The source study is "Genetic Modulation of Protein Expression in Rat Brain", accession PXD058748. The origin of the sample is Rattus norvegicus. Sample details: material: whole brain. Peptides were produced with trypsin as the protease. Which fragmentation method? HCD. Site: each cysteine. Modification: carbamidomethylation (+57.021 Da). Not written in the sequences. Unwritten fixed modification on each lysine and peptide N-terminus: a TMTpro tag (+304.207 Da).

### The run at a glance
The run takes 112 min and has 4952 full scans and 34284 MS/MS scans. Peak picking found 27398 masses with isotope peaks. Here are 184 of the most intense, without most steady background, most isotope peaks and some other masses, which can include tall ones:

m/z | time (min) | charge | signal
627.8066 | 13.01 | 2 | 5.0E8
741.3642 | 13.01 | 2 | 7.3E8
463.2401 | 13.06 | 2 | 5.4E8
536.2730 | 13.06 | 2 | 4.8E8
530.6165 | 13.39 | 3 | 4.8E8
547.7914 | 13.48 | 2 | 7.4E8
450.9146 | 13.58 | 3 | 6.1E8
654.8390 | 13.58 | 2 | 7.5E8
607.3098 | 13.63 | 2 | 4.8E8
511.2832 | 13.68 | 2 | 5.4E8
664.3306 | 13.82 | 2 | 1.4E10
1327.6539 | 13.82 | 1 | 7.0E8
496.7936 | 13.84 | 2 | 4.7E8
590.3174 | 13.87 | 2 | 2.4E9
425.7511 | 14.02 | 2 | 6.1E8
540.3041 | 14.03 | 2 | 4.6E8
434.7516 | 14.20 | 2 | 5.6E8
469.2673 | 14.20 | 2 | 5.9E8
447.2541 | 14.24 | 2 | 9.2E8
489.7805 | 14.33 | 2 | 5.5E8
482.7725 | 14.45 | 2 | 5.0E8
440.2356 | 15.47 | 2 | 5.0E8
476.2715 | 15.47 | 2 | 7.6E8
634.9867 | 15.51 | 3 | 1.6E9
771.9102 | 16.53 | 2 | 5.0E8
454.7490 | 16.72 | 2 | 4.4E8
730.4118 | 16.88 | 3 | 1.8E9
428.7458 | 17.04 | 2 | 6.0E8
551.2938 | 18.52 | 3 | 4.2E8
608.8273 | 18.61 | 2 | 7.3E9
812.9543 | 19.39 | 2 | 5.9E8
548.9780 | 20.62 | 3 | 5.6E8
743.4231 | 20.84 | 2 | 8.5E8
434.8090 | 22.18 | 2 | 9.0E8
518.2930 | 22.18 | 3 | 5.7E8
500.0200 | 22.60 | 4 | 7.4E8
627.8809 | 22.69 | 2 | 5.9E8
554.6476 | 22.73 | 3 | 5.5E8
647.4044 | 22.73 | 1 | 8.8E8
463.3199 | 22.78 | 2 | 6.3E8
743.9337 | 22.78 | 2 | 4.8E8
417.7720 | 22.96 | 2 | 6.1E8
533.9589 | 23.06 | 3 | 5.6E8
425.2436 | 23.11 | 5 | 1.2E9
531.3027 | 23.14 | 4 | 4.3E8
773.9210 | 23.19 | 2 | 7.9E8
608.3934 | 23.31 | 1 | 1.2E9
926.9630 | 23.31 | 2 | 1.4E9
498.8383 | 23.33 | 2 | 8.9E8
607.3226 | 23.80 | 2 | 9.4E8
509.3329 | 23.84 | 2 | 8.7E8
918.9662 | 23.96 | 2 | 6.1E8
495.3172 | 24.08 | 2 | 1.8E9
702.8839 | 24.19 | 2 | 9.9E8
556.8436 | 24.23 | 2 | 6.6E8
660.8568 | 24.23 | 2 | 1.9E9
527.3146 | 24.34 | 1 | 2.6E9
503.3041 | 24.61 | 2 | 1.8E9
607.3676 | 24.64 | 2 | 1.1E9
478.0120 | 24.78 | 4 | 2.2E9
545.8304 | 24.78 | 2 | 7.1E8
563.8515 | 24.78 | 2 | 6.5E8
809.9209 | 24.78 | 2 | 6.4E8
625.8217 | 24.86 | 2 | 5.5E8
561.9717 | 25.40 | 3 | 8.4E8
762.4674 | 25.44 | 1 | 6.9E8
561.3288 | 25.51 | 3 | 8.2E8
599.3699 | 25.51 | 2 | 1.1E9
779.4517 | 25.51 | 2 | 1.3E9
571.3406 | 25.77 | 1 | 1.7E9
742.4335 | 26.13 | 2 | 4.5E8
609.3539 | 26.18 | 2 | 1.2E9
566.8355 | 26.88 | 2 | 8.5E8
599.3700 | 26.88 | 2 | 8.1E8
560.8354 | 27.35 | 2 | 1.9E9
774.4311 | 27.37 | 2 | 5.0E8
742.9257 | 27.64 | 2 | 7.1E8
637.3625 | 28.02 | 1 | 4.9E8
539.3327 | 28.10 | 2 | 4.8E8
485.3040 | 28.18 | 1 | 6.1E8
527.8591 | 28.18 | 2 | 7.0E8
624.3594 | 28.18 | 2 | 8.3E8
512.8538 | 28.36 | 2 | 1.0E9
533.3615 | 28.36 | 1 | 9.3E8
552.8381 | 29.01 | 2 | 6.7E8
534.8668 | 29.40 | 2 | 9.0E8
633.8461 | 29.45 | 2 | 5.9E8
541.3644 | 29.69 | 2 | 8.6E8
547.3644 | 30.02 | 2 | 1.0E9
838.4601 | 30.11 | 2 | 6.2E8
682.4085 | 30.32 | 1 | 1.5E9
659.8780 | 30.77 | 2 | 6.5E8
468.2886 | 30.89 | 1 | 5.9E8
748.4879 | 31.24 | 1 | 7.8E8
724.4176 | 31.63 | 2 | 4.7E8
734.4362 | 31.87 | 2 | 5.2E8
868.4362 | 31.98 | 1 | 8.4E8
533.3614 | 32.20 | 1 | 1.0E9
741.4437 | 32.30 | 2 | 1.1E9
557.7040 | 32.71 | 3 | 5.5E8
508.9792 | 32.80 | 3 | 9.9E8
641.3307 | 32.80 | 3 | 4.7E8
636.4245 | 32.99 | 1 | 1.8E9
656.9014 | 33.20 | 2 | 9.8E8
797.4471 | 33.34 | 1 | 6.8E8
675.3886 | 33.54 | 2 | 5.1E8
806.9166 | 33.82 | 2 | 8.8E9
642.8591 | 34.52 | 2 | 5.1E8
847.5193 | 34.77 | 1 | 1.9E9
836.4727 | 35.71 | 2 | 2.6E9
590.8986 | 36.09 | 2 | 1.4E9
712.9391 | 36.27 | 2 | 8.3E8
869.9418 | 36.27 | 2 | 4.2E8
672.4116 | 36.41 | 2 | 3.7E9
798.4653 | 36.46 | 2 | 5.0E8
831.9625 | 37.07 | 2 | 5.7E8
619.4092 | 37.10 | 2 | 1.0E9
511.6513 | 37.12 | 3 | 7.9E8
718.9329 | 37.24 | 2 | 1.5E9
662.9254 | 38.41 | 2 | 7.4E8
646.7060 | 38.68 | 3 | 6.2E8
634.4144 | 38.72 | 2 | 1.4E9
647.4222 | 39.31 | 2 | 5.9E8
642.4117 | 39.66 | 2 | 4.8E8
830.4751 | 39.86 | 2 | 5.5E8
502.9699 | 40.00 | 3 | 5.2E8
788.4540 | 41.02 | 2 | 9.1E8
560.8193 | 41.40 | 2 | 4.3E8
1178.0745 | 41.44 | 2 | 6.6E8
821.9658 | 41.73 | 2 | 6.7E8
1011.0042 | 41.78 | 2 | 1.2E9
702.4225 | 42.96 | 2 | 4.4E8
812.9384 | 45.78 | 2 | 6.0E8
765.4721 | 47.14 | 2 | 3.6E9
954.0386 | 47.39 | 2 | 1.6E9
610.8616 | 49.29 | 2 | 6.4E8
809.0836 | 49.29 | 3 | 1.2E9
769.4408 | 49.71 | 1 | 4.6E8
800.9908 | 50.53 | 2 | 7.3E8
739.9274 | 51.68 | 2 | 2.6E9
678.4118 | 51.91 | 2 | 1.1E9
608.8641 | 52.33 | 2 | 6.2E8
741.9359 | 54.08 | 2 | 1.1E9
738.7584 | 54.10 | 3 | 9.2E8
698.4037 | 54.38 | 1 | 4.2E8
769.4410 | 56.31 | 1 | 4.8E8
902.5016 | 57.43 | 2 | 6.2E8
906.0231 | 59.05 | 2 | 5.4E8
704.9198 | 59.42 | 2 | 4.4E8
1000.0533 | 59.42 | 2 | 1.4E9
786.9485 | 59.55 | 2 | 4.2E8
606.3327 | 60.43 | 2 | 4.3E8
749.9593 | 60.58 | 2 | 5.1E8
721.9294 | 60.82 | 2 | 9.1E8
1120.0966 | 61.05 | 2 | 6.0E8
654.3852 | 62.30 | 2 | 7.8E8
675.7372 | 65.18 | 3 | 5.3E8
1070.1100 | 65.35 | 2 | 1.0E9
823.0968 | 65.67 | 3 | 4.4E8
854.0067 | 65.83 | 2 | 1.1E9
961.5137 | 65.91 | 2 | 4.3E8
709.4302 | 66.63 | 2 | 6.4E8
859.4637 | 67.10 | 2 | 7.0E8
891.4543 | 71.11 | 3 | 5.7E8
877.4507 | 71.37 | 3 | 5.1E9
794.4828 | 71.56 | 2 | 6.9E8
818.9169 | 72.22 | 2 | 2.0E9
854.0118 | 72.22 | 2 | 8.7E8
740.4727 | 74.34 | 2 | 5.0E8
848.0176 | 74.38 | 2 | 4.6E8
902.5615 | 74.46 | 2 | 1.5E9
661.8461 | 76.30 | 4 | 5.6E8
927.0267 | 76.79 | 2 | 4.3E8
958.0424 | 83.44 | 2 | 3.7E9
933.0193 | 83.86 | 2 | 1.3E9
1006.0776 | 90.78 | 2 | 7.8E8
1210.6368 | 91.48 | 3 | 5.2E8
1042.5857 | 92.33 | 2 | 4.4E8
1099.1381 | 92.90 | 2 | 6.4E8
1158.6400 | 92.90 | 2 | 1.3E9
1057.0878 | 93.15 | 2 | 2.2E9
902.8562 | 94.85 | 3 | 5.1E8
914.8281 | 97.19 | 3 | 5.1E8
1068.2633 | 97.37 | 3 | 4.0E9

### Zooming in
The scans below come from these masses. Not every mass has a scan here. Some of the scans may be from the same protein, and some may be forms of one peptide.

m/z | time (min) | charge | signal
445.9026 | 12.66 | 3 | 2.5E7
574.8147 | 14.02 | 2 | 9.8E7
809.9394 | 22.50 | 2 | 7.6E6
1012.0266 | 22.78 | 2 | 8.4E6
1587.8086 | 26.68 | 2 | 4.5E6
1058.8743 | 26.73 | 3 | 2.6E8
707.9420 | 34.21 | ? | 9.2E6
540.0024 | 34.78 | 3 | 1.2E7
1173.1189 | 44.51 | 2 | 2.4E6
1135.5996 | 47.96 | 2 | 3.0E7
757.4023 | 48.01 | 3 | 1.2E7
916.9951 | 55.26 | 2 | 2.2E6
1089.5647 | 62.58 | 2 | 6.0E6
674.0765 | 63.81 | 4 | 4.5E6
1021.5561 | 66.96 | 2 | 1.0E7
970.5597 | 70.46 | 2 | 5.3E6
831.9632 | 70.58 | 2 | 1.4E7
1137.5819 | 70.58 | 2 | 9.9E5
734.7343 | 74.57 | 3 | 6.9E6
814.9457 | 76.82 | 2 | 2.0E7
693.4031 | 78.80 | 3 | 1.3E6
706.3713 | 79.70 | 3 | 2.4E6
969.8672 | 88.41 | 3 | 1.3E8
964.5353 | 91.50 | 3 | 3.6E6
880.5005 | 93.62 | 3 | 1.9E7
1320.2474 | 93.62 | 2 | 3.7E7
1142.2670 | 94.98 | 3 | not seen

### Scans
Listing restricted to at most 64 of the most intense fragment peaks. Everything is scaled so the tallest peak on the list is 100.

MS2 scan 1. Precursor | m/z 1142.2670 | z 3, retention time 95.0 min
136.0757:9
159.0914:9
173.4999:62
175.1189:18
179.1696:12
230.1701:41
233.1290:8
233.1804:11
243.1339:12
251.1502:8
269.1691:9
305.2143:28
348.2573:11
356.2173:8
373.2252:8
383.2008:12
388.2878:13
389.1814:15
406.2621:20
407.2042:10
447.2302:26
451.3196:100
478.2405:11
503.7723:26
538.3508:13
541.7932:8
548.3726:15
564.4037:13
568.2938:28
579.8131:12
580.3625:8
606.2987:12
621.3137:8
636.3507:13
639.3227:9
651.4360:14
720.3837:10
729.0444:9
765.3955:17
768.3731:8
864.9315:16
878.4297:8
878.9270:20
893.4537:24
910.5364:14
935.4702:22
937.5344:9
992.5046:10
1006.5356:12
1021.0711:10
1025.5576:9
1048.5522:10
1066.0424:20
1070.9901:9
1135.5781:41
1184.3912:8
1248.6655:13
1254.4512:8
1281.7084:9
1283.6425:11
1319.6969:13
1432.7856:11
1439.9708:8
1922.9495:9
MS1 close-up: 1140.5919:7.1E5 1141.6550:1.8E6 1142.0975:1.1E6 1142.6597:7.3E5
Proposed peptides: {"TTEEQLEIALAPYQHLEEDMQSLK": 0.99}
Source protein: RCG42525 (Mtus2, A6K190)
Fragment assignments: {"immonium Y": 136.0757, "intact tag": 305.2143, "int(LEI)": 356.2173, "int(PYQ)": 389.1814, "b1": 406.2621, "y1": 451.3196, "y2": 564.4037, "b3": 636.3507, "int(PYQHL)": 639.3227, "y3": 651.4360, "b4": 765.3955, "b5": 893.4537, "y5": 910.5364, "b6": 1006.5356, "y6": 1025.5576, "b7": 1135.5781, "b8": 1248.6655, "y8": 1283.6425, "b9": 1319.6969, "b10": 1432.7856}

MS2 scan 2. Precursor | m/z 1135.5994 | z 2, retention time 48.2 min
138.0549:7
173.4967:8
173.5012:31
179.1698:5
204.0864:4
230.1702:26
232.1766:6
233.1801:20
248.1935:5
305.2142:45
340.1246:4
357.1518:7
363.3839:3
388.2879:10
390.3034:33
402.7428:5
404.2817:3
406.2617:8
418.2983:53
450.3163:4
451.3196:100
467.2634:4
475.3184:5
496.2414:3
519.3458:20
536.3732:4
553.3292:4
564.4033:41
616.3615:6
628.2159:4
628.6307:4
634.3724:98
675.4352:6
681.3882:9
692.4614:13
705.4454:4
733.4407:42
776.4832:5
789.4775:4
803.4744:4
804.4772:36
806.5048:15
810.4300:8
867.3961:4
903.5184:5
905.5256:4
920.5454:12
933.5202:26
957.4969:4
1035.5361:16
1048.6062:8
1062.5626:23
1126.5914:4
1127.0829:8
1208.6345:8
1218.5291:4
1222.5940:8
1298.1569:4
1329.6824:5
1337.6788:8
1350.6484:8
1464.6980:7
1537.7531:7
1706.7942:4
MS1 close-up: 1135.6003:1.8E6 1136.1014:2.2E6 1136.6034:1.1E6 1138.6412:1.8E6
Proposed peptides: {"LTDVAEECQNNQLK": 0.99}
Source protein: 1-phosphatidylinositol 4,5-bisphosphate phosphodiesterase beta-1 (Plcb1, P10687)
Fragment assignments: {"intact tag": 305.2142, "int(QNN)": 357.1518, "a1": 390.3034, "b1": 418.2983, "y1": 451.3196, "b2": 519.3458, "y2": 564.4033, "b3-H2O": 616.3615, "b3": 634.3724, "y3-NH3": 675.4352, "y3": 692.4614, "a4": 705.4454, "b4": 733.4407, "a5": 776.4832, "y4-NH3": 789.4775, "b5": 804.4772, "y4": 806.5048, "y5-NH3": 903.5184, "a6": 905.5256, "y5": 920.5454, "b6": 933.5202, "y6": 1048.6062, "b7": 1062.5626, "p-H2O(2+)": 1126.5914, "p-NH3(2+)": 1127.0829, "y7": 1208.6345, "b8": 1222.5940, "y8": 1337.6788, "b9": 1350.6484, "b10": 1464.6980, "y10": 1537.7531, "b12": 1706.7942}

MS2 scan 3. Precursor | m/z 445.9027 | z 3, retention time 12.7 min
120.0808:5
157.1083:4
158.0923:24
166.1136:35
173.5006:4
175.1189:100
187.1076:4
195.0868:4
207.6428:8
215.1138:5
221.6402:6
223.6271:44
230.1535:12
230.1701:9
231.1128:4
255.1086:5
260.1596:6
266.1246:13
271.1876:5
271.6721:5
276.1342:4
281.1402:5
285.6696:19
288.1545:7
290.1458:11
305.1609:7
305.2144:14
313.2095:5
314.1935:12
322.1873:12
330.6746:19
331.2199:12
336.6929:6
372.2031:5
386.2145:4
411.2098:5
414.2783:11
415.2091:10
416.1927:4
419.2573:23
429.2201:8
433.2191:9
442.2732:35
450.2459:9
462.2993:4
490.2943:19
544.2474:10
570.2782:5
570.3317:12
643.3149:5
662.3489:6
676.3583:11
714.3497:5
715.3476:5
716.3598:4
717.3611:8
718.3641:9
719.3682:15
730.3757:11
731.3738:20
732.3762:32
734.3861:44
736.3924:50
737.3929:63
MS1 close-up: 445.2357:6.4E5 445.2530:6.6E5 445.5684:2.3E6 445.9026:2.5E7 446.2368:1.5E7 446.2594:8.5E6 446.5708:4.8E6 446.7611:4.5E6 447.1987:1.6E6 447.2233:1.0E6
Proposed peptides: {"NAADVDDRR": 0.99}
Source protein: Calmin (Clmn, A0A8I5ZQ75)
Fragment assignments: {"y1-H2O": 157.1083, "y1-NH3": 158.0923, "y2(2+)": 166.1136, "y1": 175.1189, "y3-NH3(2+)": 215.1138, "y3(2+)": 223.6271, "y4(2+)": 281.1402, "intact tag": 305.2144, "y2-H2O": 313.2095, "y2-NH3": 314.1935, "y5(2+)": 330.6746, "y2": 331.2199, "b1": 419.2573, "y3-NH3": 429.2201, "a2": 462.2993, "b2": 490.2943, "y4-NH3": 544.2474, "y5-NH3": 643.3149, "b4": 676.3583}

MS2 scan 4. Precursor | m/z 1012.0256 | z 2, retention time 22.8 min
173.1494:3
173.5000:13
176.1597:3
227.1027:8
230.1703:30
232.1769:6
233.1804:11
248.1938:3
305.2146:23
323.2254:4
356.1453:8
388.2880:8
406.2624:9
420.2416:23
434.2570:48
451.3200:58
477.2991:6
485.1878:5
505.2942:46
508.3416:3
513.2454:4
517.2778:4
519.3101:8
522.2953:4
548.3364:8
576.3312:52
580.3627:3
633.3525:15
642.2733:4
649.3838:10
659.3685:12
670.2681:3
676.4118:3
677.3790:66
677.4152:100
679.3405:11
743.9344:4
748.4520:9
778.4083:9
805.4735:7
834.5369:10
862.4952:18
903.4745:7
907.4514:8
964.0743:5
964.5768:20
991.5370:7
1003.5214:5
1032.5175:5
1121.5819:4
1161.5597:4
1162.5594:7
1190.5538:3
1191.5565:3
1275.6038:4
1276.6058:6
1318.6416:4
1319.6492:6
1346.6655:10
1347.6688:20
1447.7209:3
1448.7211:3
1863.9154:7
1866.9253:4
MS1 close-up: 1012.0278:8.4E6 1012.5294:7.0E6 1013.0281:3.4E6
Proposed peptides: {"EAATPEEEGGAPEK": 0.99}
Source protein: Ryanodine receptor 2 (Ryr2, B0LPN4)
Fragment assignments: {"int(PE)": 227.1027, "intact tag": 305.2146, "int(PEE)": 356.1453, "a1": 406.2624, "b1": 434.2570, "y1": 451.3200, "a2": 477.2991, "int(PEEE)": 485.1878, "b2": 505.2942, "a3": 548.3364, "b3": 576.3312, "y2": 580.3627, "a4": 649.3838, "b4-H2O": 659.3685, "b4": 677.3790, "y3": 677.4152, "y4": 748.4520, "y5": 805.4735, "y6": 862.4952, "b6": 903.4745, "y7": 991.5370, "p-NH3(2+)": 1003.5214, "b7": 1032.5175, "b8": 1161.5597, "b10": 1275.6038, "y11": 1447.7209, "y11 iso1": 1448.7211}

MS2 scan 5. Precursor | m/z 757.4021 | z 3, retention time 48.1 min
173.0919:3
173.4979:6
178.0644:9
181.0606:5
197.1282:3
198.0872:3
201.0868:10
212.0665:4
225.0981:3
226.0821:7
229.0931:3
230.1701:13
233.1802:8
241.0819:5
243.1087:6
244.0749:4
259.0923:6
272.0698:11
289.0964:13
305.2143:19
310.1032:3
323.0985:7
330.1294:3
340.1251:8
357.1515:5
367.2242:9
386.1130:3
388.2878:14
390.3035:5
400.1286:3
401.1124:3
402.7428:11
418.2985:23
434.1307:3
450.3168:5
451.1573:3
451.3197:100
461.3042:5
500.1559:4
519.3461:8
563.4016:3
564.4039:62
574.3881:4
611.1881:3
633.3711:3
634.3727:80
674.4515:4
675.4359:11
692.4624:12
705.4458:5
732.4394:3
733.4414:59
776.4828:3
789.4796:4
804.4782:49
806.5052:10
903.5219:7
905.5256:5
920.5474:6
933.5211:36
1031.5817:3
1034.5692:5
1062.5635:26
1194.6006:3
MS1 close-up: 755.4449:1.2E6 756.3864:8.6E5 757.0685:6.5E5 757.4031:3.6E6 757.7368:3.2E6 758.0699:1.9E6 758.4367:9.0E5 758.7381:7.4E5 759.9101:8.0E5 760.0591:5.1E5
Same neutral mass as scan 2, in a different charge state and at about the same time. Shared peaks include that scan's b5, b6, b7, y1, y2, y3, y4 and y5.
Proposed peptides: {"LTDVAEECQNNQLK": 0.99}
Source protein: 1-phosphatidylinositol 4,5-bisphosphate phosphodiesterase beta-1 (Plcb1, P10687)
Fragment assignments: {"int(AE-CO)": 173.0919, "int(AE)": 201.0868, "int(NN)": 229.0931, "int(EE-H2O)": 241.0819, "int(QN)": 243.1087, "int(EE)": 259.0923, "int(CQ)": 289.0964, "intact tag": 305.2143, "int(AEE)": 330.1294, "int(QNN)": 357.1515, "a1": 390.3035, "b1": 418.2985, "y1": 451.3197, "b2": 519.3461, "y2": 564.4039, "b3": 634.3727, "y3-H2O": 674.4515, "y3-NH3": 675.4359, "y3": 692.4624, "a4": 705.4458, "b4": 733.4414, "a5": 776.4828, "y4-NH3": 789.4796, "b5": 804.4782, "y4": 806.5052, "y5-NH3": 903.5219, "a6": 905.5256, "y5": 920.5474, "b6": 933.5211, "y6-NH3": 1031.5817, "a7": 1034.5692, "b7": 1062.5635}

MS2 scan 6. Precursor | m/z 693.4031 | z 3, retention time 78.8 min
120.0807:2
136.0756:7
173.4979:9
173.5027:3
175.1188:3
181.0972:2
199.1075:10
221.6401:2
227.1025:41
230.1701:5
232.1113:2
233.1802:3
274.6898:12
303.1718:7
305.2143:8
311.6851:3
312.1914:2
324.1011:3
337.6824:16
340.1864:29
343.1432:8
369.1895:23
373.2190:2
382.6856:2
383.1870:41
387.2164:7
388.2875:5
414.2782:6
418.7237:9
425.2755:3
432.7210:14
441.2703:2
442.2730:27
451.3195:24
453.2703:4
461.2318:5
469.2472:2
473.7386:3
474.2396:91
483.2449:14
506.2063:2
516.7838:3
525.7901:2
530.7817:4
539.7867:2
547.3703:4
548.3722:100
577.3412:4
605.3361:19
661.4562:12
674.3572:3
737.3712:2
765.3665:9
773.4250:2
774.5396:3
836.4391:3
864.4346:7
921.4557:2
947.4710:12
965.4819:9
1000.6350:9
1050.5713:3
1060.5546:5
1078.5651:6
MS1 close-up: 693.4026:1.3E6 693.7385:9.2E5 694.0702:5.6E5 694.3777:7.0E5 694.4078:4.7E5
Proposed peptides: {"HYCVTIPEILPK": 0.99}
Source protein: Phosphatidylinositol 4,5-bisphosphate 3-kinase catalytic subunit alpha isoform (Pik3ca, A0A0G2K344)
Fragment assignments: {"immonium Y": 136.0756, "int(PE-CO)": 199.1075, "b1(2+)": 221.6401, "int(PE)": 227.1025, "y2(2+)": 274.6898, "b2(2+)": 303.1718, "intact tag": 305.2143, "int(TIP)": 312.1914, "int(YC)": 324.1011, "int(IPE)": 340.1864, "b3(2+)": 383.1870, "a1": 414.2782, "b4(2+)": 432.7210, "b1": 442.2730, "y1": 451.3195, "int(IPEI)": 453.2703, "b5-H2O(2+)": 474.2396, "b5(2+)": 483.2449, "b6-H2O(2+)": 530.7817, "b6(2+)": 539.7867, "y2": 548.3722, "a2": 577.3412, "b2": 605.3361, "y3": 661.4562, "a3": 737.3712, "b3": 765.3665, "y4": 774.5396, "a4": 836.4391, "b4": 864.4346, "b5-H2O": 947.4710, "b5": 965.4819, "y6": 1000.6350, "a6": 1050.5713, "b6-H2O": 1060.5546, "b6": 1078.5651}

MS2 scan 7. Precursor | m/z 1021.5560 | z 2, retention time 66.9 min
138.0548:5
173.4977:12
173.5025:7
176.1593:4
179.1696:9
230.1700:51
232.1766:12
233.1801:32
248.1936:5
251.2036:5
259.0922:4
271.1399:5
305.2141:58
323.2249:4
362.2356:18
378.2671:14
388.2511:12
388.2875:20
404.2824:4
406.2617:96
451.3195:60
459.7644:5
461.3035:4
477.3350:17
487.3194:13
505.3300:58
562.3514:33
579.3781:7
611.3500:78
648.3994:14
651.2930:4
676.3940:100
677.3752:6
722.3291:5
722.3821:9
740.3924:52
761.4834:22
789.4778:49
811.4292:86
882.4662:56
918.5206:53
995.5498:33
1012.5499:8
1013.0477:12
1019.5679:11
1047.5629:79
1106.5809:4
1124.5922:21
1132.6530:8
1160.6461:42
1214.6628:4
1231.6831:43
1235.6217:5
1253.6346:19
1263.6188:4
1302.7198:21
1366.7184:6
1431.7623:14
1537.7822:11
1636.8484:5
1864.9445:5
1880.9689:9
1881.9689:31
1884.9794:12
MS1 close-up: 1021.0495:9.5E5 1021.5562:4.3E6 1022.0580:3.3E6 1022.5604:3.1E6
Proposed peptides: {"TVGNIEELAAECK": 0.99}
Source protein: Dehydrogenase/reductase SDR family member 11 (Dhrs11, G3V978)
Fragment assignments: {"int(EE)": 259.0922, "int(VGN)": 271.1399, "intact tag": 305.2141, "a1": 378.2671, "b1": 406.2617, "y1": 451.3195, "a2": 477.3350, "b2-H2O": 487.3194, "b2": 505.3300, "b3": 562.3514, "y2": 611.3500, "a4": 648.3994, "b4": 676.3940, "y3-H2O": 722.3821, "y3": 740.3924, "a5": 761.4834, "b5": 789.4778, "y4": 811.4292, "y5": 882.4662, "b6": 918.5206, "y6": 995.5498, "p-H2O(2+)": 1012.5499, "p-NH3(2+)": 1013.0477, "a7": 1019.5679, "b7": 1047.5629, "y7-H2O": 1106.5809, "y7": 1124.5922, "a8": 1132.6530, "b8": 1160.6461, "b9-NH3": 1214.6628, "b9": 1231.6831, "y8-H2O": 1235.6217, "y8": 1253.6346, "b10": 1302.7198, "y9": 1366.7184, "b11": 1431.7623, "y11": 1537.7822, "y12": 1636.8484}

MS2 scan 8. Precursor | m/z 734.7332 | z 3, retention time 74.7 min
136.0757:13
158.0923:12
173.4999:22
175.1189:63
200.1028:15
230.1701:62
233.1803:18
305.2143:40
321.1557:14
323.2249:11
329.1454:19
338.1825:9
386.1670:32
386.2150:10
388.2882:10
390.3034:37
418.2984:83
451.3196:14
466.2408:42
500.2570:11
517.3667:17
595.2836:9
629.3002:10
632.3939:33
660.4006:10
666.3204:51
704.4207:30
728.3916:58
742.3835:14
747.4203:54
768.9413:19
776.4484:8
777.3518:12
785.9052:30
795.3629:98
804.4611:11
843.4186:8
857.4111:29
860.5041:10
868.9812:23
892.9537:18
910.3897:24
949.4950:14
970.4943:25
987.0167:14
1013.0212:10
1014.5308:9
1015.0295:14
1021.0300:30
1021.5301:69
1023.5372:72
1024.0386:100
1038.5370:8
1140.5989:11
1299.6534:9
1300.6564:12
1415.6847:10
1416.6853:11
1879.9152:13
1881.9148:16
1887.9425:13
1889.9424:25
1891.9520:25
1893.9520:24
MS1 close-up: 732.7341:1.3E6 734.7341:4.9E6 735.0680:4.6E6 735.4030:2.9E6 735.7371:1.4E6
Proposed peptides: {"IVDDLKDEAEQYR": 0.99}
Source protein: Splicing factor 3B subunit 1 (Sf3b1, G3V7T6)
Fragment assignments: {"immonium Y": 136.0757, "y1-NH3": 158.0923, "y1": 175.1189, "intact tag": 305.2143, "y2-NH3": 321.1557, "int(AEQ)": 329.1454, "y2": 338.1825, "a1": 390.3034, "b1": 418.2984, "y3": 466.2408, "b2": 517.3667, "y4": 595.2836, "b3": 632.3939, "y5": 666.3204, "b7(2+)": 704.4207, "y9(2+)": 728.3916, "b4": 747.4203, "b8(2+)": 768.9413, "int(DDLK)": 776.4484, "y6-H2O": 777.3518, "y10(2+)": 785.9052, "y6": 795.3629, "b9(2+)": 804.4611, "y11(2+)": 843.4186, "b5": 860.5041, "b10(2+)": 868.9812, "y12(2+)": 892.9537, "y7": 910.3897}

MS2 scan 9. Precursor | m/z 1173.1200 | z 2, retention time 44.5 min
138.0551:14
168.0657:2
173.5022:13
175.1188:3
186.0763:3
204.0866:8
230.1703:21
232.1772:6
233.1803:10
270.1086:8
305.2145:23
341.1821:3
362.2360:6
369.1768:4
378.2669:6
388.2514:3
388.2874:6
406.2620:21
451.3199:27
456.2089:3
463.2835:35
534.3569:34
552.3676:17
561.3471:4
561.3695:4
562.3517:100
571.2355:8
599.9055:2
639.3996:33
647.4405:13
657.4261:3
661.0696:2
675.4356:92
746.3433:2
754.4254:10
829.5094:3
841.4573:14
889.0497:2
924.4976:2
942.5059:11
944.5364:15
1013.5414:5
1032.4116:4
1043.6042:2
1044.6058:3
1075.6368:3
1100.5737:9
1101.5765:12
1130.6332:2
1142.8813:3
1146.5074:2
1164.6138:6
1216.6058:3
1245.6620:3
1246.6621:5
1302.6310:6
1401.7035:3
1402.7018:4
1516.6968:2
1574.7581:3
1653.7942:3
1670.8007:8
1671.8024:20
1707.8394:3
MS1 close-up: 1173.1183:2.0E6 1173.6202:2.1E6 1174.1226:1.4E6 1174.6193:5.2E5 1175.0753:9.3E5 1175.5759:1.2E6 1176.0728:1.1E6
Proposed peptides: {"TGVLPGDVSDSATSDSTK": 0.99}
Source protein: Rho GTPase-activating protein 21 (Arhgap21, A0A8I6GDA1)
Fragment assignments: {"int(PGD)": 270.1086, "intact tag": 305.2145, "int(PGDV)": 369.1768, "a1": 378.2669, "b1": 406.2620, "y1": 451.3199, "int(PGDVS)": 456.2089, "b2": 463.2835, "a3": 534.3569, "y2": 552.3676, "b3": 562.3517, "int(PGDVSD)": 571.2355, "y3": 639.3996, "a4": 647.4405, "b4-H2O": 657.4261, "b4": 675.4356, "y4": 754.4254, "b6": 829.5094, "y5": 841.4573, "y6-H2O": 924.4976, "y6": 942.5059, "b7": 944.5364, "y7": 1013.5414, "b8": 1043.6042, "y8": 1100.5737, "y8 iso1": 1101.5765, "b9": 1130.6332, "p-NH3(2+)": 1164.6138, "b10": 1245.6620, "y10": 1302.6310, "y11": 1401.7035, "y11 iso1": 1402.7018, "y14": 1670.8007}

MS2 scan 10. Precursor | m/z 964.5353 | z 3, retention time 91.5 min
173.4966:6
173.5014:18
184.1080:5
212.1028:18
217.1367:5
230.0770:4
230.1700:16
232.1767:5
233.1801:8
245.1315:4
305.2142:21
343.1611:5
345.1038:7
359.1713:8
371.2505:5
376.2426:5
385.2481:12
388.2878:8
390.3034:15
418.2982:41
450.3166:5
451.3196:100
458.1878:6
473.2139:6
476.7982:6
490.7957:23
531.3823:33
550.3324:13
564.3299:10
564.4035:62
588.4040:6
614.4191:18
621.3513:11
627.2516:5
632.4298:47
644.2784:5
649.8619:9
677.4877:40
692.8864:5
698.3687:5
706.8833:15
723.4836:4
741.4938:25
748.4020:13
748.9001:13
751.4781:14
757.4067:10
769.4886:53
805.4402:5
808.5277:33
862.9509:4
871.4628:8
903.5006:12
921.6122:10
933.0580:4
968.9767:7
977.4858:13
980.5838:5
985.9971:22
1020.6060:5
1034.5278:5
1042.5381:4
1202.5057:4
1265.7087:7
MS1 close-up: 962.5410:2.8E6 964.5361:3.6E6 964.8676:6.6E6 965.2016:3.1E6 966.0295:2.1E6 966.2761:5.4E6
Proposed peptides: {"IITHPNFNGNTLDNDIMLIK": 0.99}
Source protein: Trypsin (P00761, Sus scrofa), a common contaminant
Fragment assignments: {"int(PN-CO)": 184.1080, "int(PN)": 212.1028, "int(IM-CO)": 217.1367, "int(DN)": 230.0770, "int(IM)": 245.1315, "intact tag": 305.2142, "int(LDN)": 343.1611, "int(DND)": 345.1038, "int(PNF)": 359.1713, "b4-H2O(2+)": 376.2426, "b4(2+)": 385.2481, "a1": 390.3034, "b1": 418.2982, "y1": 451.3196, "int(LDND)": 458.1878, "int(PNFN)": 473.2139, "b6(2+)": 490.7957, "b2": 531.3823, "b7(2+)": 564.3299, "y2": 564.4035, "b3-H2O": 614.4191, "b8(2+)": 621.3513, "b3": 632.4298, "int(PNFNGN)": 644.2784, "b9(2+)": 649.8619, "y3": 677.4877, "b10-NH3(2+)": 698.3687, "b10(2+)": 706.8833, "a4": 741.4938, "b11-H2O(2+)": 748.4020, "b11-NH3(2+)": 748.9001, "b4-H2O": 751.4781, "b11(2+)": 757.4067, "b4": 769.4886, "b12-NH3(2+)": 805.4402, "y4": 808.5277, "b13-NH3(2+)": 862.9509, "b13(2+)": 871.4628, "y5": 921.6122, "b15-NH3(2+)": 977.4858, "b6": 980.5838, "b15(2+)": 985.9971, "b16(2+)": 1042.5381, "y8": 1265.7087}

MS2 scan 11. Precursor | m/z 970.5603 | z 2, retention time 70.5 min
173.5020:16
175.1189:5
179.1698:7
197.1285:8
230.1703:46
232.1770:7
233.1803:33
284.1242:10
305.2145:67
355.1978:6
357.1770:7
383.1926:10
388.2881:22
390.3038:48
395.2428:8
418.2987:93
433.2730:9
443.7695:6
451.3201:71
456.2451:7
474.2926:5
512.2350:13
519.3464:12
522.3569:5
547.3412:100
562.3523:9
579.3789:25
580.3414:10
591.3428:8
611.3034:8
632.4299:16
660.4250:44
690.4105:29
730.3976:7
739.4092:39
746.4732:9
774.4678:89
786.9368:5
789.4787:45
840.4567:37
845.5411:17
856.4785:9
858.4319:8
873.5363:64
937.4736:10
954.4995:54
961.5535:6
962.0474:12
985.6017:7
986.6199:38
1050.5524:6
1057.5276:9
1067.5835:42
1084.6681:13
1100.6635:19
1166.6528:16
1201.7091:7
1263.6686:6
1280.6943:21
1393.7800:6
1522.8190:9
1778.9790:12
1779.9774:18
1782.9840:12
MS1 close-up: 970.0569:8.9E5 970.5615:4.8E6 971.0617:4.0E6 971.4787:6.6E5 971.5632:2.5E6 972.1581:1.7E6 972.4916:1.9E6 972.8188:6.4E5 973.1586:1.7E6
Proposed peptides: {"IEINVLNTCQK": 0.99}
Source protein: MAP7 domain-containing protein 2 (Map7d2, D4A4L4)
Fragment assignments: {"intact tag": 305.2145, "int(EIN)": 357.1770, "a1": 390.3038, "b1": 418.2987, "y1": 451.3201, "int(EINV)": 456.2451, "a2": 519.3464, "b2": 547.3412, "y2-NH3": 562.3523, "y2": 579.3789, "a3": 632.4299, "b3": 660.4250, "y3": 739.4092, "a4": 746.4732, "b4": 774.4678, "y4": 840.4567, "a5": 845.5411, "b5": 873.5363, "y5-NH3": 937.4736, "y5": 954.4995, "p-H2O(2+)": 961.5535, "p-NH3(2+)": 962.0474, "b6": 986.6199, "y6-NH3": 1050.5524, "y6": 1067.5835, "b7": 1100.6635, "y7": 1166.6528, "b8": 1201.7091, "y8-NH3": 1263.6686, "y8": 1280.6943, "y9": 1393.7800, "y10": 1522.8190}

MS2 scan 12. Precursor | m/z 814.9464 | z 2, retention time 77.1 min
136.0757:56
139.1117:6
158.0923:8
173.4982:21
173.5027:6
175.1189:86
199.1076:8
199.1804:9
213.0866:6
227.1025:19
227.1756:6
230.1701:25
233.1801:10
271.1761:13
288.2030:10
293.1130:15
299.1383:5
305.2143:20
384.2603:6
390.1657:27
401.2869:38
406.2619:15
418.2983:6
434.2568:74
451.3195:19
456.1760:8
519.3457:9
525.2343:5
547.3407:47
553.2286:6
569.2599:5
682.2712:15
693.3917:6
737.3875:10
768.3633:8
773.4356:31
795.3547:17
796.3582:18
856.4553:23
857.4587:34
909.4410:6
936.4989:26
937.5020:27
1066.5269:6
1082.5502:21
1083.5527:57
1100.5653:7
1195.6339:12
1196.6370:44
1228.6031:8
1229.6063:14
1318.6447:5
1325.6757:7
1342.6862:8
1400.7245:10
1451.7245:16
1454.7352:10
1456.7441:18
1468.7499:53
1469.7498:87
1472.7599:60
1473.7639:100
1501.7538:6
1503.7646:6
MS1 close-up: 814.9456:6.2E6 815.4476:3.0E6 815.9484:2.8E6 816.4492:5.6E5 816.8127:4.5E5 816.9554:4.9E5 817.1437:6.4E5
Proposed peptides: {"ELPEYYELIR": 0.99}
Source protein: SWI/SNF-related matrix-associated actin-dependent regulator of chromatin subfamily A member 4 (Smarca4, Q8K1P7)
Fragment assignments: {"immonium Y": 136.0757, "y1-NH3": 158.0923, "y1": 175.1189, "y2-NH3": 271.1761, "y2": 288.2030, "intact tag": 305.2143, "y3-NH3": 384.2603, "int(PEY)": 390.1657, "y3": 401.2869, "a1": 406.2619, "b1": 434.2568, "int(EYY)": 456.1760, "a2": 519.3457, "b2": 547.3407, "int(PEYY)": 553.2286, "int(YYEL)": 569.2599, "int(PEYYE)": 682.2712, "y5": 693.3917, "b4": 773.4356, "int(PEYYEL)": 795.3547, "int(PEYYEL) iso1": 796.3582, "y6": 856.4553, "b5": 936.4989, "b5 iso1": 937.5020, "y8": 1082.5502, "y9": 1195.6339, "b7": 1228.6031}

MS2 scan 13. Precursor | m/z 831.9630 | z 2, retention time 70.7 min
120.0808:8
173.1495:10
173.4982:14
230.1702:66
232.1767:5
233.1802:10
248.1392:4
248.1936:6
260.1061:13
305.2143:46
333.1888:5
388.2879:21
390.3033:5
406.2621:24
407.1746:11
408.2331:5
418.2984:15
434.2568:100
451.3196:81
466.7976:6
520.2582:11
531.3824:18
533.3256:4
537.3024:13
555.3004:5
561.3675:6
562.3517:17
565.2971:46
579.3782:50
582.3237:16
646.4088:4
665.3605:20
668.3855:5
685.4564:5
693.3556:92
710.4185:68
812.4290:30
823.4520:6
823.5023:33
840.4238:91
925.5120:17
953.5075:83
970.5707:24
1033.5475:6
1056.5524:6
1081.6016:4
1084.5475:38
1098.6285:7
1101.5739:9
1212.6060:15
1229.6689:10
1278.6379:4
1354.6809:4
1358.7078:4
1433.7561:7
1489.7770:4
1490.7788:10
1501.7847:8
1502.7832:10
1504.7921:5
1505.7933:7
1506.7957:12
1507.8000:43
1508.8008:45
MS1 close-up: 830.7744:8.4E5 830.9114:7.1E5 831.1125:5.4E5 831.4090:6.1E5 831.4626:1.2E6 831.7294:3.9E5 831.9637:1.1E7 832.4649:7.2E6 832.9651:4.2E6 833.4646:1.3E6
Proposed peptides: {"EMQFLMQK": 0.99}
Source protein: Microtubule-associated protein 1A (Map1a, P34926)
Fragment assignments: {"immonium F": 120.0808, "int(MQ)": 260.1061, "intact tag": 305.2143, "a1": 406.2621, "int(MQF)": 407.1746, "b1": 434.2568, "y1": 451.3196, "int(MQFL)": 520.2582, "a2": 537.3024, "y2-H2O": 561.3675, "y2-NH3": 562.3517, "b2": 565.2971, "y2": 579.3782, "a3": 665.3605, "b3": 693.3556, "y3": 710.4185, "a4": 812.4290, "p-NH3(2+)": 823.4520, "y4": 823.5023, "b4": 840.4238, "a5": 925.5120, "b5": 953.5075, "y5": 970.5707, "a6": 1056.5524, "y6-NH3": 1081.6016, "b6": 1084.5475, "y6": 1098.6285, "b7": 1212.6060, "y7": 1229.6689}

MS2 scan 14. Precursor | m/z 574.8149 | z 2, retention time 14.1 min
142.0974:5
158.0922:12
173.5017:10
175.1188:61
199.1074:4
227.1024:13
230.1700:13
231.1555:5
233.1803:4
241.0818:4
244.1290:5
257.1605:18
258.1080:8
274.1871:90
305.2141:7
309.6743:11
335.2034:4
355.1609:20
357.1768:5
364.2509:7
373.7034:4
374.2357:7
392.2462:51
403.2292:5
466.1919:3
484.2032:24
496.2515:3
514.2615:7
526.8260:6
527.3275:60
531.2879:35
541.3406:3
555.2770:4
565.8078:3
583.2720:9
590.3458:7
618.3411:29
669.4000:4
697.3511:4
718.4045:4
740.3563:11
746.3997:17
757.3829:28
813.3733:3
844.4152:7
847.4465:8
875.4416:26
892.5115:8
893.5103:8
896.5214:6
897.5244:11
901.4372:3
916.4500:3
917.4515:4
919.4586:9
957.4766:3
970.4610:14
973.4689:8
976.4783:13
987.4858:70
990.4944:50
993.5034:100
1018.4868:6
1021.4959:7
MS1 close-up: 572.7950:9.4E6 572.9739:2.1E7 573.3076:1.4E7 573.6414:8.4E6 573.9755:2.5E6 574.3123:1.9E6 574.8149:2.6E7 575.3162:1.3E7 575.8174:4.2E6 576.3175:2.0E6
Proposed peptides: {"SPEQEVR": 0.99}
Source protein: Microtubule-associated protein 1A (Map1a, P34926)
Fragment assignments: {"y1-NH3": 158.0922, "y1": 175.1188, "int(PE-CO)": 199.1074, "int(PE)": 227.1024, "y2-NH3": 257.1605, "int(EQ)": 258.1080, "y2": 274.1871, "intact tag": 305.2141, "int(PEQ)": 355.1609, "int(QEV)": 357.1768, "a1": 364.2509, "b1": 392.2462, "y3": 403.2292, "int(PEQE)": 484.2032, "y4-NH3": 514.2615, "y4": 531.2879, "p-H2O(2+)": 565.8078, "int(PEQEV)": 583.2720, "a3": 590.3458, "b3": 618.3411, "a4": 718.4045, "y6-NH3": 740.3563, "b4": 746.3997, "y6": 757.3829, "a5": 847.4465, "b5": 875.4416, "b6-NH3": 957.4766}

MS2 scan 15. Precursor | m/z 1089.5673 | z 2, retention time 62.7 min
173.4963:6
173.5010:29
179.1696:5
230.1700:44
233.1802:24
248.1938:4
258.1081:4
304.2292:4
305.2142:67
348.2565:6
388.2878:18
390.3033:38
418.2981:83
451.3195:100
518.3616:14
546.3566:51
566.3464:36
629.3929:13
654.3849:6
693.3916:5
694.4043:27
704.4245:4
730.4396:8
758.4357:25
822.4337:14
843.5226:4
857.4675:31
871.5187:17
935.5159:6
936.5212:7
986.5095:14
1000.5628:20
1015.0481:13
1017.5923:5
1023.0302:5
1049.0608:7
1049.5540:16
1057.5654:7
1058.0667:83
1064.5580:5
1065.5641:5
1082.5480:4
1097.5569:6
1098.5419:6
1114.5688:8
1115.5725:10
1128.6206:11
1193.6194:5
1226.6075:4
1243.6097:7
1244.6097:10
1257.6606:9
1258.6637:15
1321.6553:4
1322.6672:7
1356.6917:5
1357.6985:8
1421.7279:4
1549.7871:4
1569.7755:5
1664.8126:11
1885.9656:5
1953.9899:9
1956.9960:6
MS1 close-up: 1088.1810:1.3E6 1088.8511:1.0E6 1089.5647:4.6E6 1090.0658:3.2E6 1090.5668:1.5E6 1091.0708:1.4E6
Proposed peptides: {"LQM[Oxidation]ELEQEYQDK": 0.99}
Source protein: 1-phosphatidylinositol 4,5-bisphosphate phosphodiesterase beta-1 (Plcb1, P10687)
Fragment assignments: {"int(EQ)": 258.1081, "intact tag": 305.2142, "a1": 390.3033, "b1": 418.2981, "y1": 451.3195, "a2": 518.3616, "b2": 546.3566, "y2": 566.3464, "b3-CH4SO": 629.3929, "b3": 693.3916, "y3": 694.4043, "b4-CH4SO": 758.4357, "b4": 822.4337, "y4": 857.4675, "b5-CH4SO": 871.5187, "b5": 935.5159, "y5": 986.5095, "b6-CH4SO": 1000.5628, "p-CH4SO(2+)": 1057.5654, "b6": 1064.5580, "b6 iso1": 1065.5641, "y6": 1114.5688, "y6 iso1": 1115.5725, "b7-CH4SO": 1128.6206, "y7": 1243.6097, "y7 iso1": 1244.6097, "b8-CH4SO": 1257.6606, "b8": 1321.6553, "y8": 1356.6917, "y8 iso1": 1357.6985}

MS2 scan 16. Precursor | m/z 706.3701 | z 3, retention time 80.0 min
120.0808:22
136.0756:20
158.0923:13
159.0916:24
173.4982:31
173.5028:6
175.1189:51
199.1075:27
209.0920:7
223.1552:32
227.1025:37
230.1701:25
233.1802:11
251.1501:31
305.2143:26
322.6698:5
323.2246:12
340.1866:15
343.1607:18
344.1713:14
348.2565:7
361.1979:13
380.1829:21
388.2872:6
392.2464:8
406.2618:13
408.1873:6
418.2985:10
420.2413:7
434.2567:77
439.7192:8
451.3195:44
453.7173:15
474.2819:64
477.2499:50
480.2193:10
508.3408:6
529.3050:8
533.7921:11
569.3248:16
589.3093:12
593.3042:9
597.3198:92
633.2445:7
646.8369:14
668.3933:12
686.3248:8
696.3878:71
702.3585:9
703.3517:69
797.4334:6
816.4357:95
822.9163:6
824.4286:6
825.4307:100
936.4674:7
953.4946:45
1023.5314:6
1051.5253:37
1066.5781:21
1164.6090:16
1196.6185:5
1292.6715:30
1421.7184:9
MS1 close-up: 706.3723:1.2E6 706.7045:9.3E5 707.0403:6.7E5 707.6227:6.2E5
Proposed peptides: {"EYVEPELHINDLWR": 0.99}
Source protein: SPT6 homolog, histone chaperone and transcription elongation factor (Supt6h, F1LR36)
Fragment assignments: {"immonium Y": 136.0756, "y1-NH3": 158.0923, "immonium W": 159.0916, "y1": 175.1189, "int(EP-CO)": 199.1075, "int(EP-H2O)": 209.0920, "int(LH-CO)": 223.1552, "int(EP)": 227.1025, "int(LH)": 251.1501, "intact tag": 305.2143, "int(PEL)": 340.1866, "int(IND)": 343.1607, "y2-NH3": 344.1713, "y2": 361.1979, "a1": 406.2618, "b1": 434.2567, "y3": 474.2819, "y7(2+)": 477.2499, "int(HIND)": 480.2193, "y8(2+)": 533.7921, "a2": 569.3248, "y4": 589.3093, "b2": 597.3198, "y10(2+)": 646.8369, "a3": 668.3933, "y5-NH3": 686.3248, "b3": 696.3878, "y11-H2O(2+)": 702.3585, "y5": 703.3517, "a4": 797.4334, "y6": 816.4357, "b4": 825.4307, "y7-NH3": 936.4674, "y7": 953.4946, "a6": 1023.5314, "b6": 1051.5253, "y8": 1066.5781, "b7": 1164.6090, "y10": 1292.6715, "y11": 1421.7184}

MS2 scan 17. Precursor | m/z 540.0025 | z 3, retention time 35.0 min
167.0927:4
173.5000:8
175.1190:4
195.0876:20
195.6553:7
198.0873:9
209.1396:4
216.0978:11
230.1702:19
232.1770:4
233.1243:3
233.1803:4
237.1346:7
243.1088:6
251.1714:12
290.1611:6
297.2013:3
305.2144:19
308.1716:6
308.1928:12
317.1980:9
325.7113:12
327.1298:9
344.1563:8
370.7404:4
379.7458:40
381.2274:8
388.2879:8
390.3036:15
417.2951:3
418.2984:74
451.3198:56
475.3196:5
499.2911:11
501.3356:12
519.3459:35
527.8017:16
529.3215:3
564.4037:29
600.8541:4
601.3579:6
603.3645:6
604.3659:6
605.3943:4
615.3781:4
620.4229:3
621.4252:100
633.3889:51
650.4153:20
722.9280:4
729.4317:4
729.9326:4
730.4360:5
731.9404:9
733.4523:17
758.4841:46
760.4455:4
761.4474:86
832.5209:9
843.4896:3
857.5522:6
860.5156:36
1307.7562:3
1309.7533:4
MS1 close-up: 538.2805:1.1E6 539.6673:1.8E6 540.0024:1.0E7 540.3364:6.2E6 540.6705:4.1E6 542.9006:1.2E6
Proposed peptides: {"ITNQVHGLK": 0.99}
Source protein: Proteasome 26S subunit, non-ATPase 7 (Psmd7, D4AEH3)
Fragment assignments: {"int(HG-CO)": 167.0927, "int(HG)": 195.0876, "int(TN-H2O)": 198.0873, "int(VH-CO)": 209.1396, "int(TN)": 216.0978, "int(VH)": 237.1346, "int(NQ)": 243.1088, "intact tag": 305.2144, "int(HGL)": 308.1716, "int(TNQ)": 344.1563, "y4(2+)": 379.7458, "a1": 390.3036, "b1": 418.2984, "y1": 451.3198, "b6(2+)": 499.2911, "b2-H2O": 501.3356, "b2": 519.3459, "b7(2+)": 527.8017, "y2": 564.4037, "y8(2+)": 600.8541, "a3": 605.3943, "b3-H2O": 615.3781, "y3": 621.4252, "b3": 633.3889, "a4": 733.4523, "y4": 758.4841, "b4": 761.4474, "a5": 832.5209, "b5-NH3": 843.4896, "y5": 857.5522, "b5": 860.5156}

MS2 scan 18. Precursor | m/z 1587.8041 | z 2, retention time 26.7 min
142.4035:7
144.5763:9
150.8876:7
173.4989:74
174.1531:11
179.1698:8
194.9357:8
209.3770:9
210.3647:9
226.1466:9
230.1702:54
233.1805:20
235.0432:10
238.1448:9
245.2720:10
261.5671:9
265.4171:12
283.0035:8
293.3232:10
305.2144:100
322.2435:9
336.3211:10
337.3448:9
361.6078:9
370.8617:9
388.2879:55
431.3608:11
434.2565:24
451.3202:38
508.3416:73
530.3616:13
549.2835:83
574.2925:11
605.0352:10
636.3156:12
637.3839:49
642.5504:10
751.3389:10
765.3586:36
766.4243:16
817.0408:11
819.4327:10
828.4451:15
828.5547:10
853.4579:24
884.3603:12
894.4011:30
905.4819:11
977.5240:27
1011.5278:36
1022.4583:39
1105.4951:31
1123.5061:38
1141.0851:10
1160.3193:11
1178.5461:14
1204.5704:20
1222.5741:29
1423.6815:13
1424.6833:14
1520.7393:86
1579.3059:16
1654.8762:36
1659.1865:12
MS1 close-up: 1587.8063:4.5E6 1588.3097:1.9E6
Proposed peptides: {"EDSEEQTVKPGPEEGTSEEGK": 0.99}
Source protein: Microtubule-associated protein 1A (Map1a, P34926)
Fragment assignments: {"intact tag": 305.2144, "b1": 434.2565, "y1": 451.3202, "y2": 508.3416, "int(KP)": 530.3616, "b2": 549.2835, "b3": 636.3156, "y3": 637.3839, "b4": 765.3586, "y4": 766.4243, "y5": 853.4579, "b5": 894.4011, "y7": 1011.5278, "b6": 1022.4583, "b7-H2O": 1105.4951, "b7": 1123.5061, "b8-H2O": 1204.5704, "b8": 1222.5741, "y11": 1423.6815, "y11 iso1": 1424.6833, "y12": 1520.7393, "p-NH3(2+)": 1579.3059, "b9": 1654.8762}

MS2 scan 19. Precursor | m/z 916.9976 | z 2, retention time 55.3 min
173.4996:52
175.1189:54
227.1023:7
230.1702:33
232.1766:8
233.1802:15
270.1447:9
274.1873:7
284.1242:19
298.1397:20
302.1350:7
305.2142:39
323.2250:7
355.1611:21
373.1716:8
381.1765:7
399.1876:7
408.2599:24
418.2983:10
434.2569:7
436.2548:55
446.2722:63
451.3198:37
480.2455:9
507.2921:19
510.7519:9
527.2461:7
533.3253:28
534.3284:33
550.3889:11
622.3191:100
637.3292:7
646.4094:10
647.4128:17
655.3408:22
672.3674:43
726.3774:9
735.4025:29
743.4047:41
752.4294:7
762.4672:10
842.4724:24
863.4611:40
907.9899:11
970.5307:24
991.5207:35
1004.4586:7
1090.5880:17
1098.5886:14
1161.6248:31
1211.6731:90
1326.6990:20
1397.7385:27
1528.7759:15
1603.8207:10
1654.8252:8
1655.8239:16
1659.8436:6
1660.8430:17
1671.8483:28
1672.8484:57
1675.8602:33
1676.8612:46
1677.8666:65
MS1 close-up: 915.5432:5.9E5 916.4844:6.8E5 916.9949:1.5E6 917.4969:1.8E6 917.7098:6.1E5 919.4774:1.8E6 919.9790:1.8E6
Proposed peptides: {"MADLQQVAPEATVR": 0.99}
Source protein: Divergent protein kinase domain 1B (Dipk1b, Q5FVL3)
Fragment assignments: {"y1": 175.1189, "int(PE)": 227.1023, "y2": 274.1873, "int(EAT-H2O)": 284.1242, "int(APE)": 298.1397, "int(EAT)": 302.1350, "intact tag": 305.2142, "int(PEAT)": 399.1876, "a1": 408.2599, "b1": 436.2548, "y4": 446.2722, "b2": 507.2921, "b3": 622.3191, "y6-NH3": 655.3408, "y6": 672.3674, "y7-NH3": 726.3774, "b4": 735.4025, "y7": 743.4047, "y8": 842.4724, "b5": 863.4611, "p-H2O(2+)": 907.9899, "y9": 970.5307, "b6": 991.5207, "b7": 1090.5880, "y10": 1098.5886, "b8": 1161.6248, "y11": 1211.6731, "y12": 1326.6990, "y13": 1397.7385}

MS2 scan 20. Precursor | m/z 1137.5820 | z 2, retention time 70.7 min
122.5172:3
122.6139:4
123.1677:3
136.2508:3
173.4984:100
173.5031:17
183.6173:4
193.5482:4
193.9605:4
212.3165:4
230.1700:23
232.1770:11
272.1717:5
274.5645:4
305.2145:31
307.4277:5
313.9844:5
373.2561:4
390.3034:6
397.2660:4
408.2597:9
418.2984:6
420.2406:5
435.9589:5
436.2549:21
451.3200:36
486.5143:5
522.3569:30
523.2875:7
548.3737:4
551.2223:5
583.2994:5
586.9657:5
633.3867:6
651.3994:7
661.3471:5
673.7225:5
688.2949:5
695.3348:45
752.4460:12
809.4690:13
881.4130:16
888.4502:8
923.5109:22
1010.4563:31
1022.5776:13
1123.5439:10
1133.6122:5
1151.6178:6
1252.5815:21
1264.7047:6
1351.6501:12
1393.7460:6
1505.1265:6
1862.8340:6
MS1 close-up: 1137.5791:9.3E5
Proposed peptides: {"MSGDWELEVNGTEAK": 0.99}
Source protein: Complement component 1 Q subcomponent-binding protein, mitochondrial (C1qbp, O35796)
Fragment assignments: {"intact tag": 305.2145, "a1": 408.2597, "b1": 436.2549, "y1": 451.3200, "y2": 522.3569, "b2": 523.2875, "y3-H2O": 633.3867, "y3": 651.3994, "b4": 695.3348, "y4": 752.4460, "y5": 809.4690, "b5": 881.4130, "y6": 923.5109, "b6": 1010.4563, "y7": 1022.5776, "b7": 1123.5439, "y8-H2O": 1133.6122, "y8": 1151.6178, "b8": 1252.5815, "y9": 1264.7047, "b9": 1351.6501, "y10": 1393.7460}

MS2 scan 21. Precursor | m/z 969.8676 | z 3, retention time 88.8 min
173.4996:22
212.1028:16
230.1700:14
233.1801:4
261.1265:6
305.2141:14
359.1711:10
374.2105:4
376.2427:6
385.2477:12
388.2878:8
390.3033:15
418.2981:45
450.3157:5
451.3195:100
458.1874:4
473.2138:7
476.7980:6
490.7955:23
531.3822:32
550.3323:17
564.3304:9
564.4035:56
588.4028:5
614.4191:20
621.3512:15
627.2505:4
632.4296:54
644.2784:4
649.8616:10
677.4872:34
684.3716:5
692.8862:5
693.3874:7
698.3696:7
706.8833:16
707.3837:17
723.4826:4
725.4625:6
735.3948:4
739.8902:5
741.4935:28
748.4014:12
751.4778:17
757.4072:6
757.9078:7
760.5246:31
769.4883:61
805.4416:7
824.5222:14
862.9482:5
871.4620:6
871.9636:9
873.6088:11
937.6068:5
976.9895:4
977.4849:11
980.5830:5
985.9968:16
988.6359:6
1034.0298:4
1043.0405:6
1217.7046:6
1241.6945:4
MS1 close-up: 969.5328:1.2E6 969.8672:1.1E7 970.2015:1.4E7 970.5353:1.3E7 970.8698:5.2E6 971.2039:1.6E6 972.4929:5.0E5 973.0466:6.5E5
Relative to scan 10, the neutral mass is about 16.00 Da heavier. The peaks in common include that scan's b9(2+), b10(2+), b11(2+), b13(2+), b15(2+), y1, y2 and y3. Moved by the same mass: scan 10's y4 to 824.5222, y5 to 937.6068.
Proposed peptides: {"IITHPNFNGNTLDNDIM[Oxidation]LIK": 0.99}
Source protein: Trypsin (P00761, Sus scrofa), a common contaminant
Fragment assignments: {"int(PN)": 212.1028, "int(IM[Oxidation])": 261.1265, "intact tag": 305.2141, "int(PNF)": 359.1711, "int(IM[Oxidation]L)": 374.2105, "b4-H2O(2+)": 376.2427, "b4(2+)": 385.2477, "a1": 390.3033, "b1": 418.2981, "y1": 451.3195, "int(LDND)": 458.1874, "int(PNFN)": 473.2138, "b6(2+)": 490.7955, "b2": 531.3822, "b7(2+)": 564.3304, "y2": 564.4035, "b3-H2O": 614.4191, "b8(2+)": 621.3512, "b3": 632.4296, "int(PNFNGN)": 644.2784, "b9(2+)": 649.8616, "y3": 677.4872, "b10-NH3(2+)": 698.3696, "b10(2+)": 706.8833, "b10(2+) iso1": 707.3837, "a4": 741.4935, "b11-H2O(2+)": 748.4014, "b4-H2O": 751.4778, "b11(2+)": 757.4072, "b11(2+) iso1": 757.9078, "y4-CH4SO": 760.5246, "b4": 769.4883, "y11(2+)": 805.4416, "y4": 824.5222, "b13-NH3(2+)": 862.9482, "b13(2+)": 871.4620, "b13(2+) iso1": 871.9636, "y5-CH4SO": 873.6088, "y5": 937.6068, "b15-H2O(2+)": 976.9895, "b15-NH3(2+)": 977.4849, "b6": 980.5830, "b15(2+)": 985.9968, "y6-CH4SO": 988.6359, "b16-NH3(2+)": 1034.0298, "y8-CH4SO": 1217.7046, "b8": 1241.6945}

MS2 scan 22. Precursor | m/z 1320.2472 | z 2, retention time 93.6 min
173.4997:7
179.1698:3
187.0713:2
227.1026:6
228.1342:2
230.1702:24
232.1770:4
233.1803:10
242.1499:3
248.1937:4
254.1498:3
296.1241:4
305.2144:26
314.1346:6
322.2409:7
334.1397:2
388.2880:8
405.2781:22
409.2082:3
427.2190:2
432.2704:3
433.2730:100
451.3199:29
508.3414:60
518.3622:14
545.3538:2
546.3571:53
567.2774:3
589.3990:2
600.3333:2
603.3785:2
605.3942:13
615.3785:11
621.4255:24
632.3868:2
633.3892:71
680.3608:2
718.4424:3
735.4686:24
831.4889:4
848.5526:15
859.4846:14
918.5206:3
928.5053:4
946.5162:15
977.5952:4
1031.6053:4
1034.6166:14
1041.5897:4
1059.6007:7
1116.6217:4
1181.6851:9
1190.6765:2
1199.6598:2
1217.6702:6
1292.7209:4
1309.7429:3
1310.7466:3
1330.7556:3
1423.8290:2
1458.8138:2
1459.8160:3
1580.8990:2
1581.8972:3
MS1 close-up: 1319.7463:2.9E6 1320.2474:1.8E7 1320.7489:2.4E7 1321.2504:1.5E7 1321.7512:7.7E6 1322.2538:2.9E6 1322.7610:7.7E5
Proposed peptides: {"QLSPESLGTLQFGELNLGK": 0.99}
Source protein: Microtubule-associated protein 1A (Map1a, P34926)
Fragment assignments: {"int(GE)": 187.0713, "int(PE)": 227.1026, "int(LN)": 228.1342, "int(LQ)": 242.1499, "int(SPE-H2O)": 296.1241, "intact tag": 305.2144, "int(SPE)": 314.1346, "int(FGE)": 334.1397, "a1": 405.2781, "int(LSPE)": 427.2190, "b1": 433.2730, "y1": 451.3199, "y2": 508.3414, "a2": 518.3622, "b2": 546.3571, "a3": 605.3942, "b3-H2O": 615.3785, "y3": 621.4255, "b3": 633.3892, "y4-NH3": 718.4424, "y4": 735.4686, "a5": 831.4889, "y5": 848.5526, "b5": 859.4846, "a6": 918.5206, "b6-H2O": 928.5053, "b6": 946.5162, "y6": 977.5952, "a7": 1031.6053, "y7": 1034.6166, "b7-H2O": 1041.5897, "b7": 1059.6007, "b8": 1116.6217, "y8": 1181.6851, "b9-H2O": 1199.6598, "b9": 1217.6702, "y9-NH3": 1292.7209, "y9": 1309.7429, "y9 iso1": 1310.7466, "b10": 1330.7556, "b11": 1458.8138, "b11 iso1": 1459.8160, "y12": 1580.8990, "y12 iso1": 1581.8972}

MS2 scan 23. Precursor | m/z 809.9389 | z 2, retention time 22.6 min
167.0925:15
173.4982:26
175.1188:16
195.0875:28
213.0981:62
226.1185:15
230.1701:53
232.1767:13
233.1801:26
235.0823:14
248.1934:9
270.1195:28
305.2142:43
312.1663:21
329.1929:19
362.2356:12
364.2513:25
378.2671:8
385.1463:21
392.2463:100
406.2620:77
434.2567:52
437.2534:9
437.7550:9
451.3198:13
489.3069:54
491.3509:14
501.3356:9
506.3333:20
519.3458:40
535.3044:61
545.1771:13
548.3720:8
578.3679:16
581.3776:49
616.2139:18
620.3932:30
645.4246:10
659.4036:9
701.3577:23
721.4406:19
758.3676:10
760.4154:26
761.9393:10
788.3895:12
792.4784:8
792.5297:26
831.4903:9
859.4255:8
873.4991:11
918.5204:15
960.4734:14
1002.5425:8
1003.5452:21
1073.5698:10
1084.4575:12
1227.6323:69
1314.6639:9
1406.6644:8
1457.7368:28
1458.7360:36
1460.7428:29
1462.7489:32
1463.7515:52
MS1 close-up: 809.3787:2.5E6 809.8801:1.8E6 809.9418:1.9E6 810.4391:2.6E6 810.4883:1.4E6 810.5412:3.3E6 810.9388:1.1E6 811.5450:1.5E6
Proposed peptides: {"SPGLTASPTSSPGR": 0.99}
Source protein: FHF complex subunit HOOK-interacting protein 1B (Fhip1b, Q66H54)
Fragment assignments: {"y1": 175.1188, "intact tag": 305.2142, "y3-NH3": 312.1663, "y3": 329.1929, "a1": 364.2513, "b1": 392.2463, "b4": 659.4036, "y7": 701.3577, "y8": 788.3895, "b6": 831.4903, "y9": 859.4255, "b7": 918.5204, "y10": 960.4734, "y13": 1227.6323}

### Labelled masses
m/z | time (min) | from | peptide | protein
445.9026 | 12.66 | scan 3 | NAADVDDRR | Clmn
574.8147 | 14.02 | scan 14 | SPEQEVR | Map1a
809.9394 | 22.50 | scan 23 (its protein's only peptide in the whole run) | SPGLTASPTSSPGR | Fhip1b (rests on one peptide)
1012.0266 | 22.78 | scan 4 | EAATPEEEGGAPEK | Ryr2
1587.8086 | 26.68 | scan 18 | EDSEEQTVKPGPEEGTSEEGK | Map1a
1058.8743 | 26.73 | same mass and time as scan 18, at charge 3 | EDSEEQTVKPGPEEGTSEEGK | Map1a
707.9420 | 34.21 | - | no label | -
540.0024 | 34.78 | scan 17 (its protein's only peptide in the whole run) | ITNQVHGLK | Psmd7 (rests on one peptide)
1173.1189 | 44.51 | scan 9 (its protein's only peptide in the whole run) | TGVLPGDVSDSATSDSTK | Arhgap21 (rests on one peptide)
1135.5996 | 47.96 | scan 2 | LTDVAEECQNNQLK | Plcb1
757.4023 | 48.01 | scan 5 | LTDVAEECQNNQLK | Plcb1
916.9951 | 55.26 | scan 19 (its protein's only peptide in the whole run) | MADLQQVAPEATVR | Dipk1b (rests on one peptide)
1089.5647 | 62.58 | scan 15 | LQM[Oxidation]ELEQEYQDK | Plcb1
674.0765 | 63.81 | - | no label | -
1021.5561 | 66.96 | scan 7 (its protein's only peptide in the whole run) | TVGNIEELAAECK | Dhrs11 (rests on one peptide)
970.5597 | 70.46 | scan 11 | IEINVLNTCQK | Map7d2
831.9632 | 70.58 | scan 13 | EMQFLMQK | Map1a
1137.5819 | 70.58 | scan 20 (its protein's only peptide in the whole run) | MSGDWELEVNGTEAK | C1qbp (rests on one peptide)
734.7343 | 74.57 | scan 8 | IVDDLKDEAEQYR | Sf3b1
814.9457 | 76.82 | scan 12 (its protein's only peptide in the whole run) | ELPEYYELIR | Smarca4 (rests on one peptide)
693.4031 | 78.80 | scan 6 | HYCVTIPEILPK | Pik3ca
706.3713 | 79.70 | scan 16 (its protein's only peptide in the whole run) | EYVEPELHINDLWR | Supt6h (rests on one peptide)
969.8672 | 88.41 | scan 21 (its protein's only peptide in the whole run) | IITHPNFNGNTLDNDIM[Oxidation]LIK | Trypsin (P00761) of Sus scrofa, a contaminant (rests on one peptide)
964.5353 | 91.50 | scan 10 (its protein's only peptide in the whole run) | IITHPNFNGNTLDNDIMLIK | Trypsin (P00761) of Sus scrofa, a contaminant (rests on one peptide)
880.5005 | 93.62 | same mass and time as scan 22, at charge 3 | QLSPESLGTLQFGELNLGK | Map1a
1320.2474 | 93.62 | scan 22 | QLSPESLGTLQFGELNLGK | Map1a
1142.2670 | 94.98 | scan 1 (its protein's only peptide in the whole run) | TTEEQLEIALAPYQHLEEDMQSLK | Mtus2 (rests on one peptide)

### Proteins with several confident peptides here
- Scans 2, 5 and 15: 2 peptides of 1-phosphatidylinositol 4,5-bisphosphate phosphodiesterase beta-1 (Plcb1, P10687). These scans cover residues 1042-1055 and 1142-1153 of its 1216 residues.
- Scans 13, 14, 18 and 22: 4 peptides of Microtubule-associated protein 1A (Map1a, P34926). These scans cover residues 211-218, 1035-1055, 1204-1222 and 1643-1649 of its 2774 residues.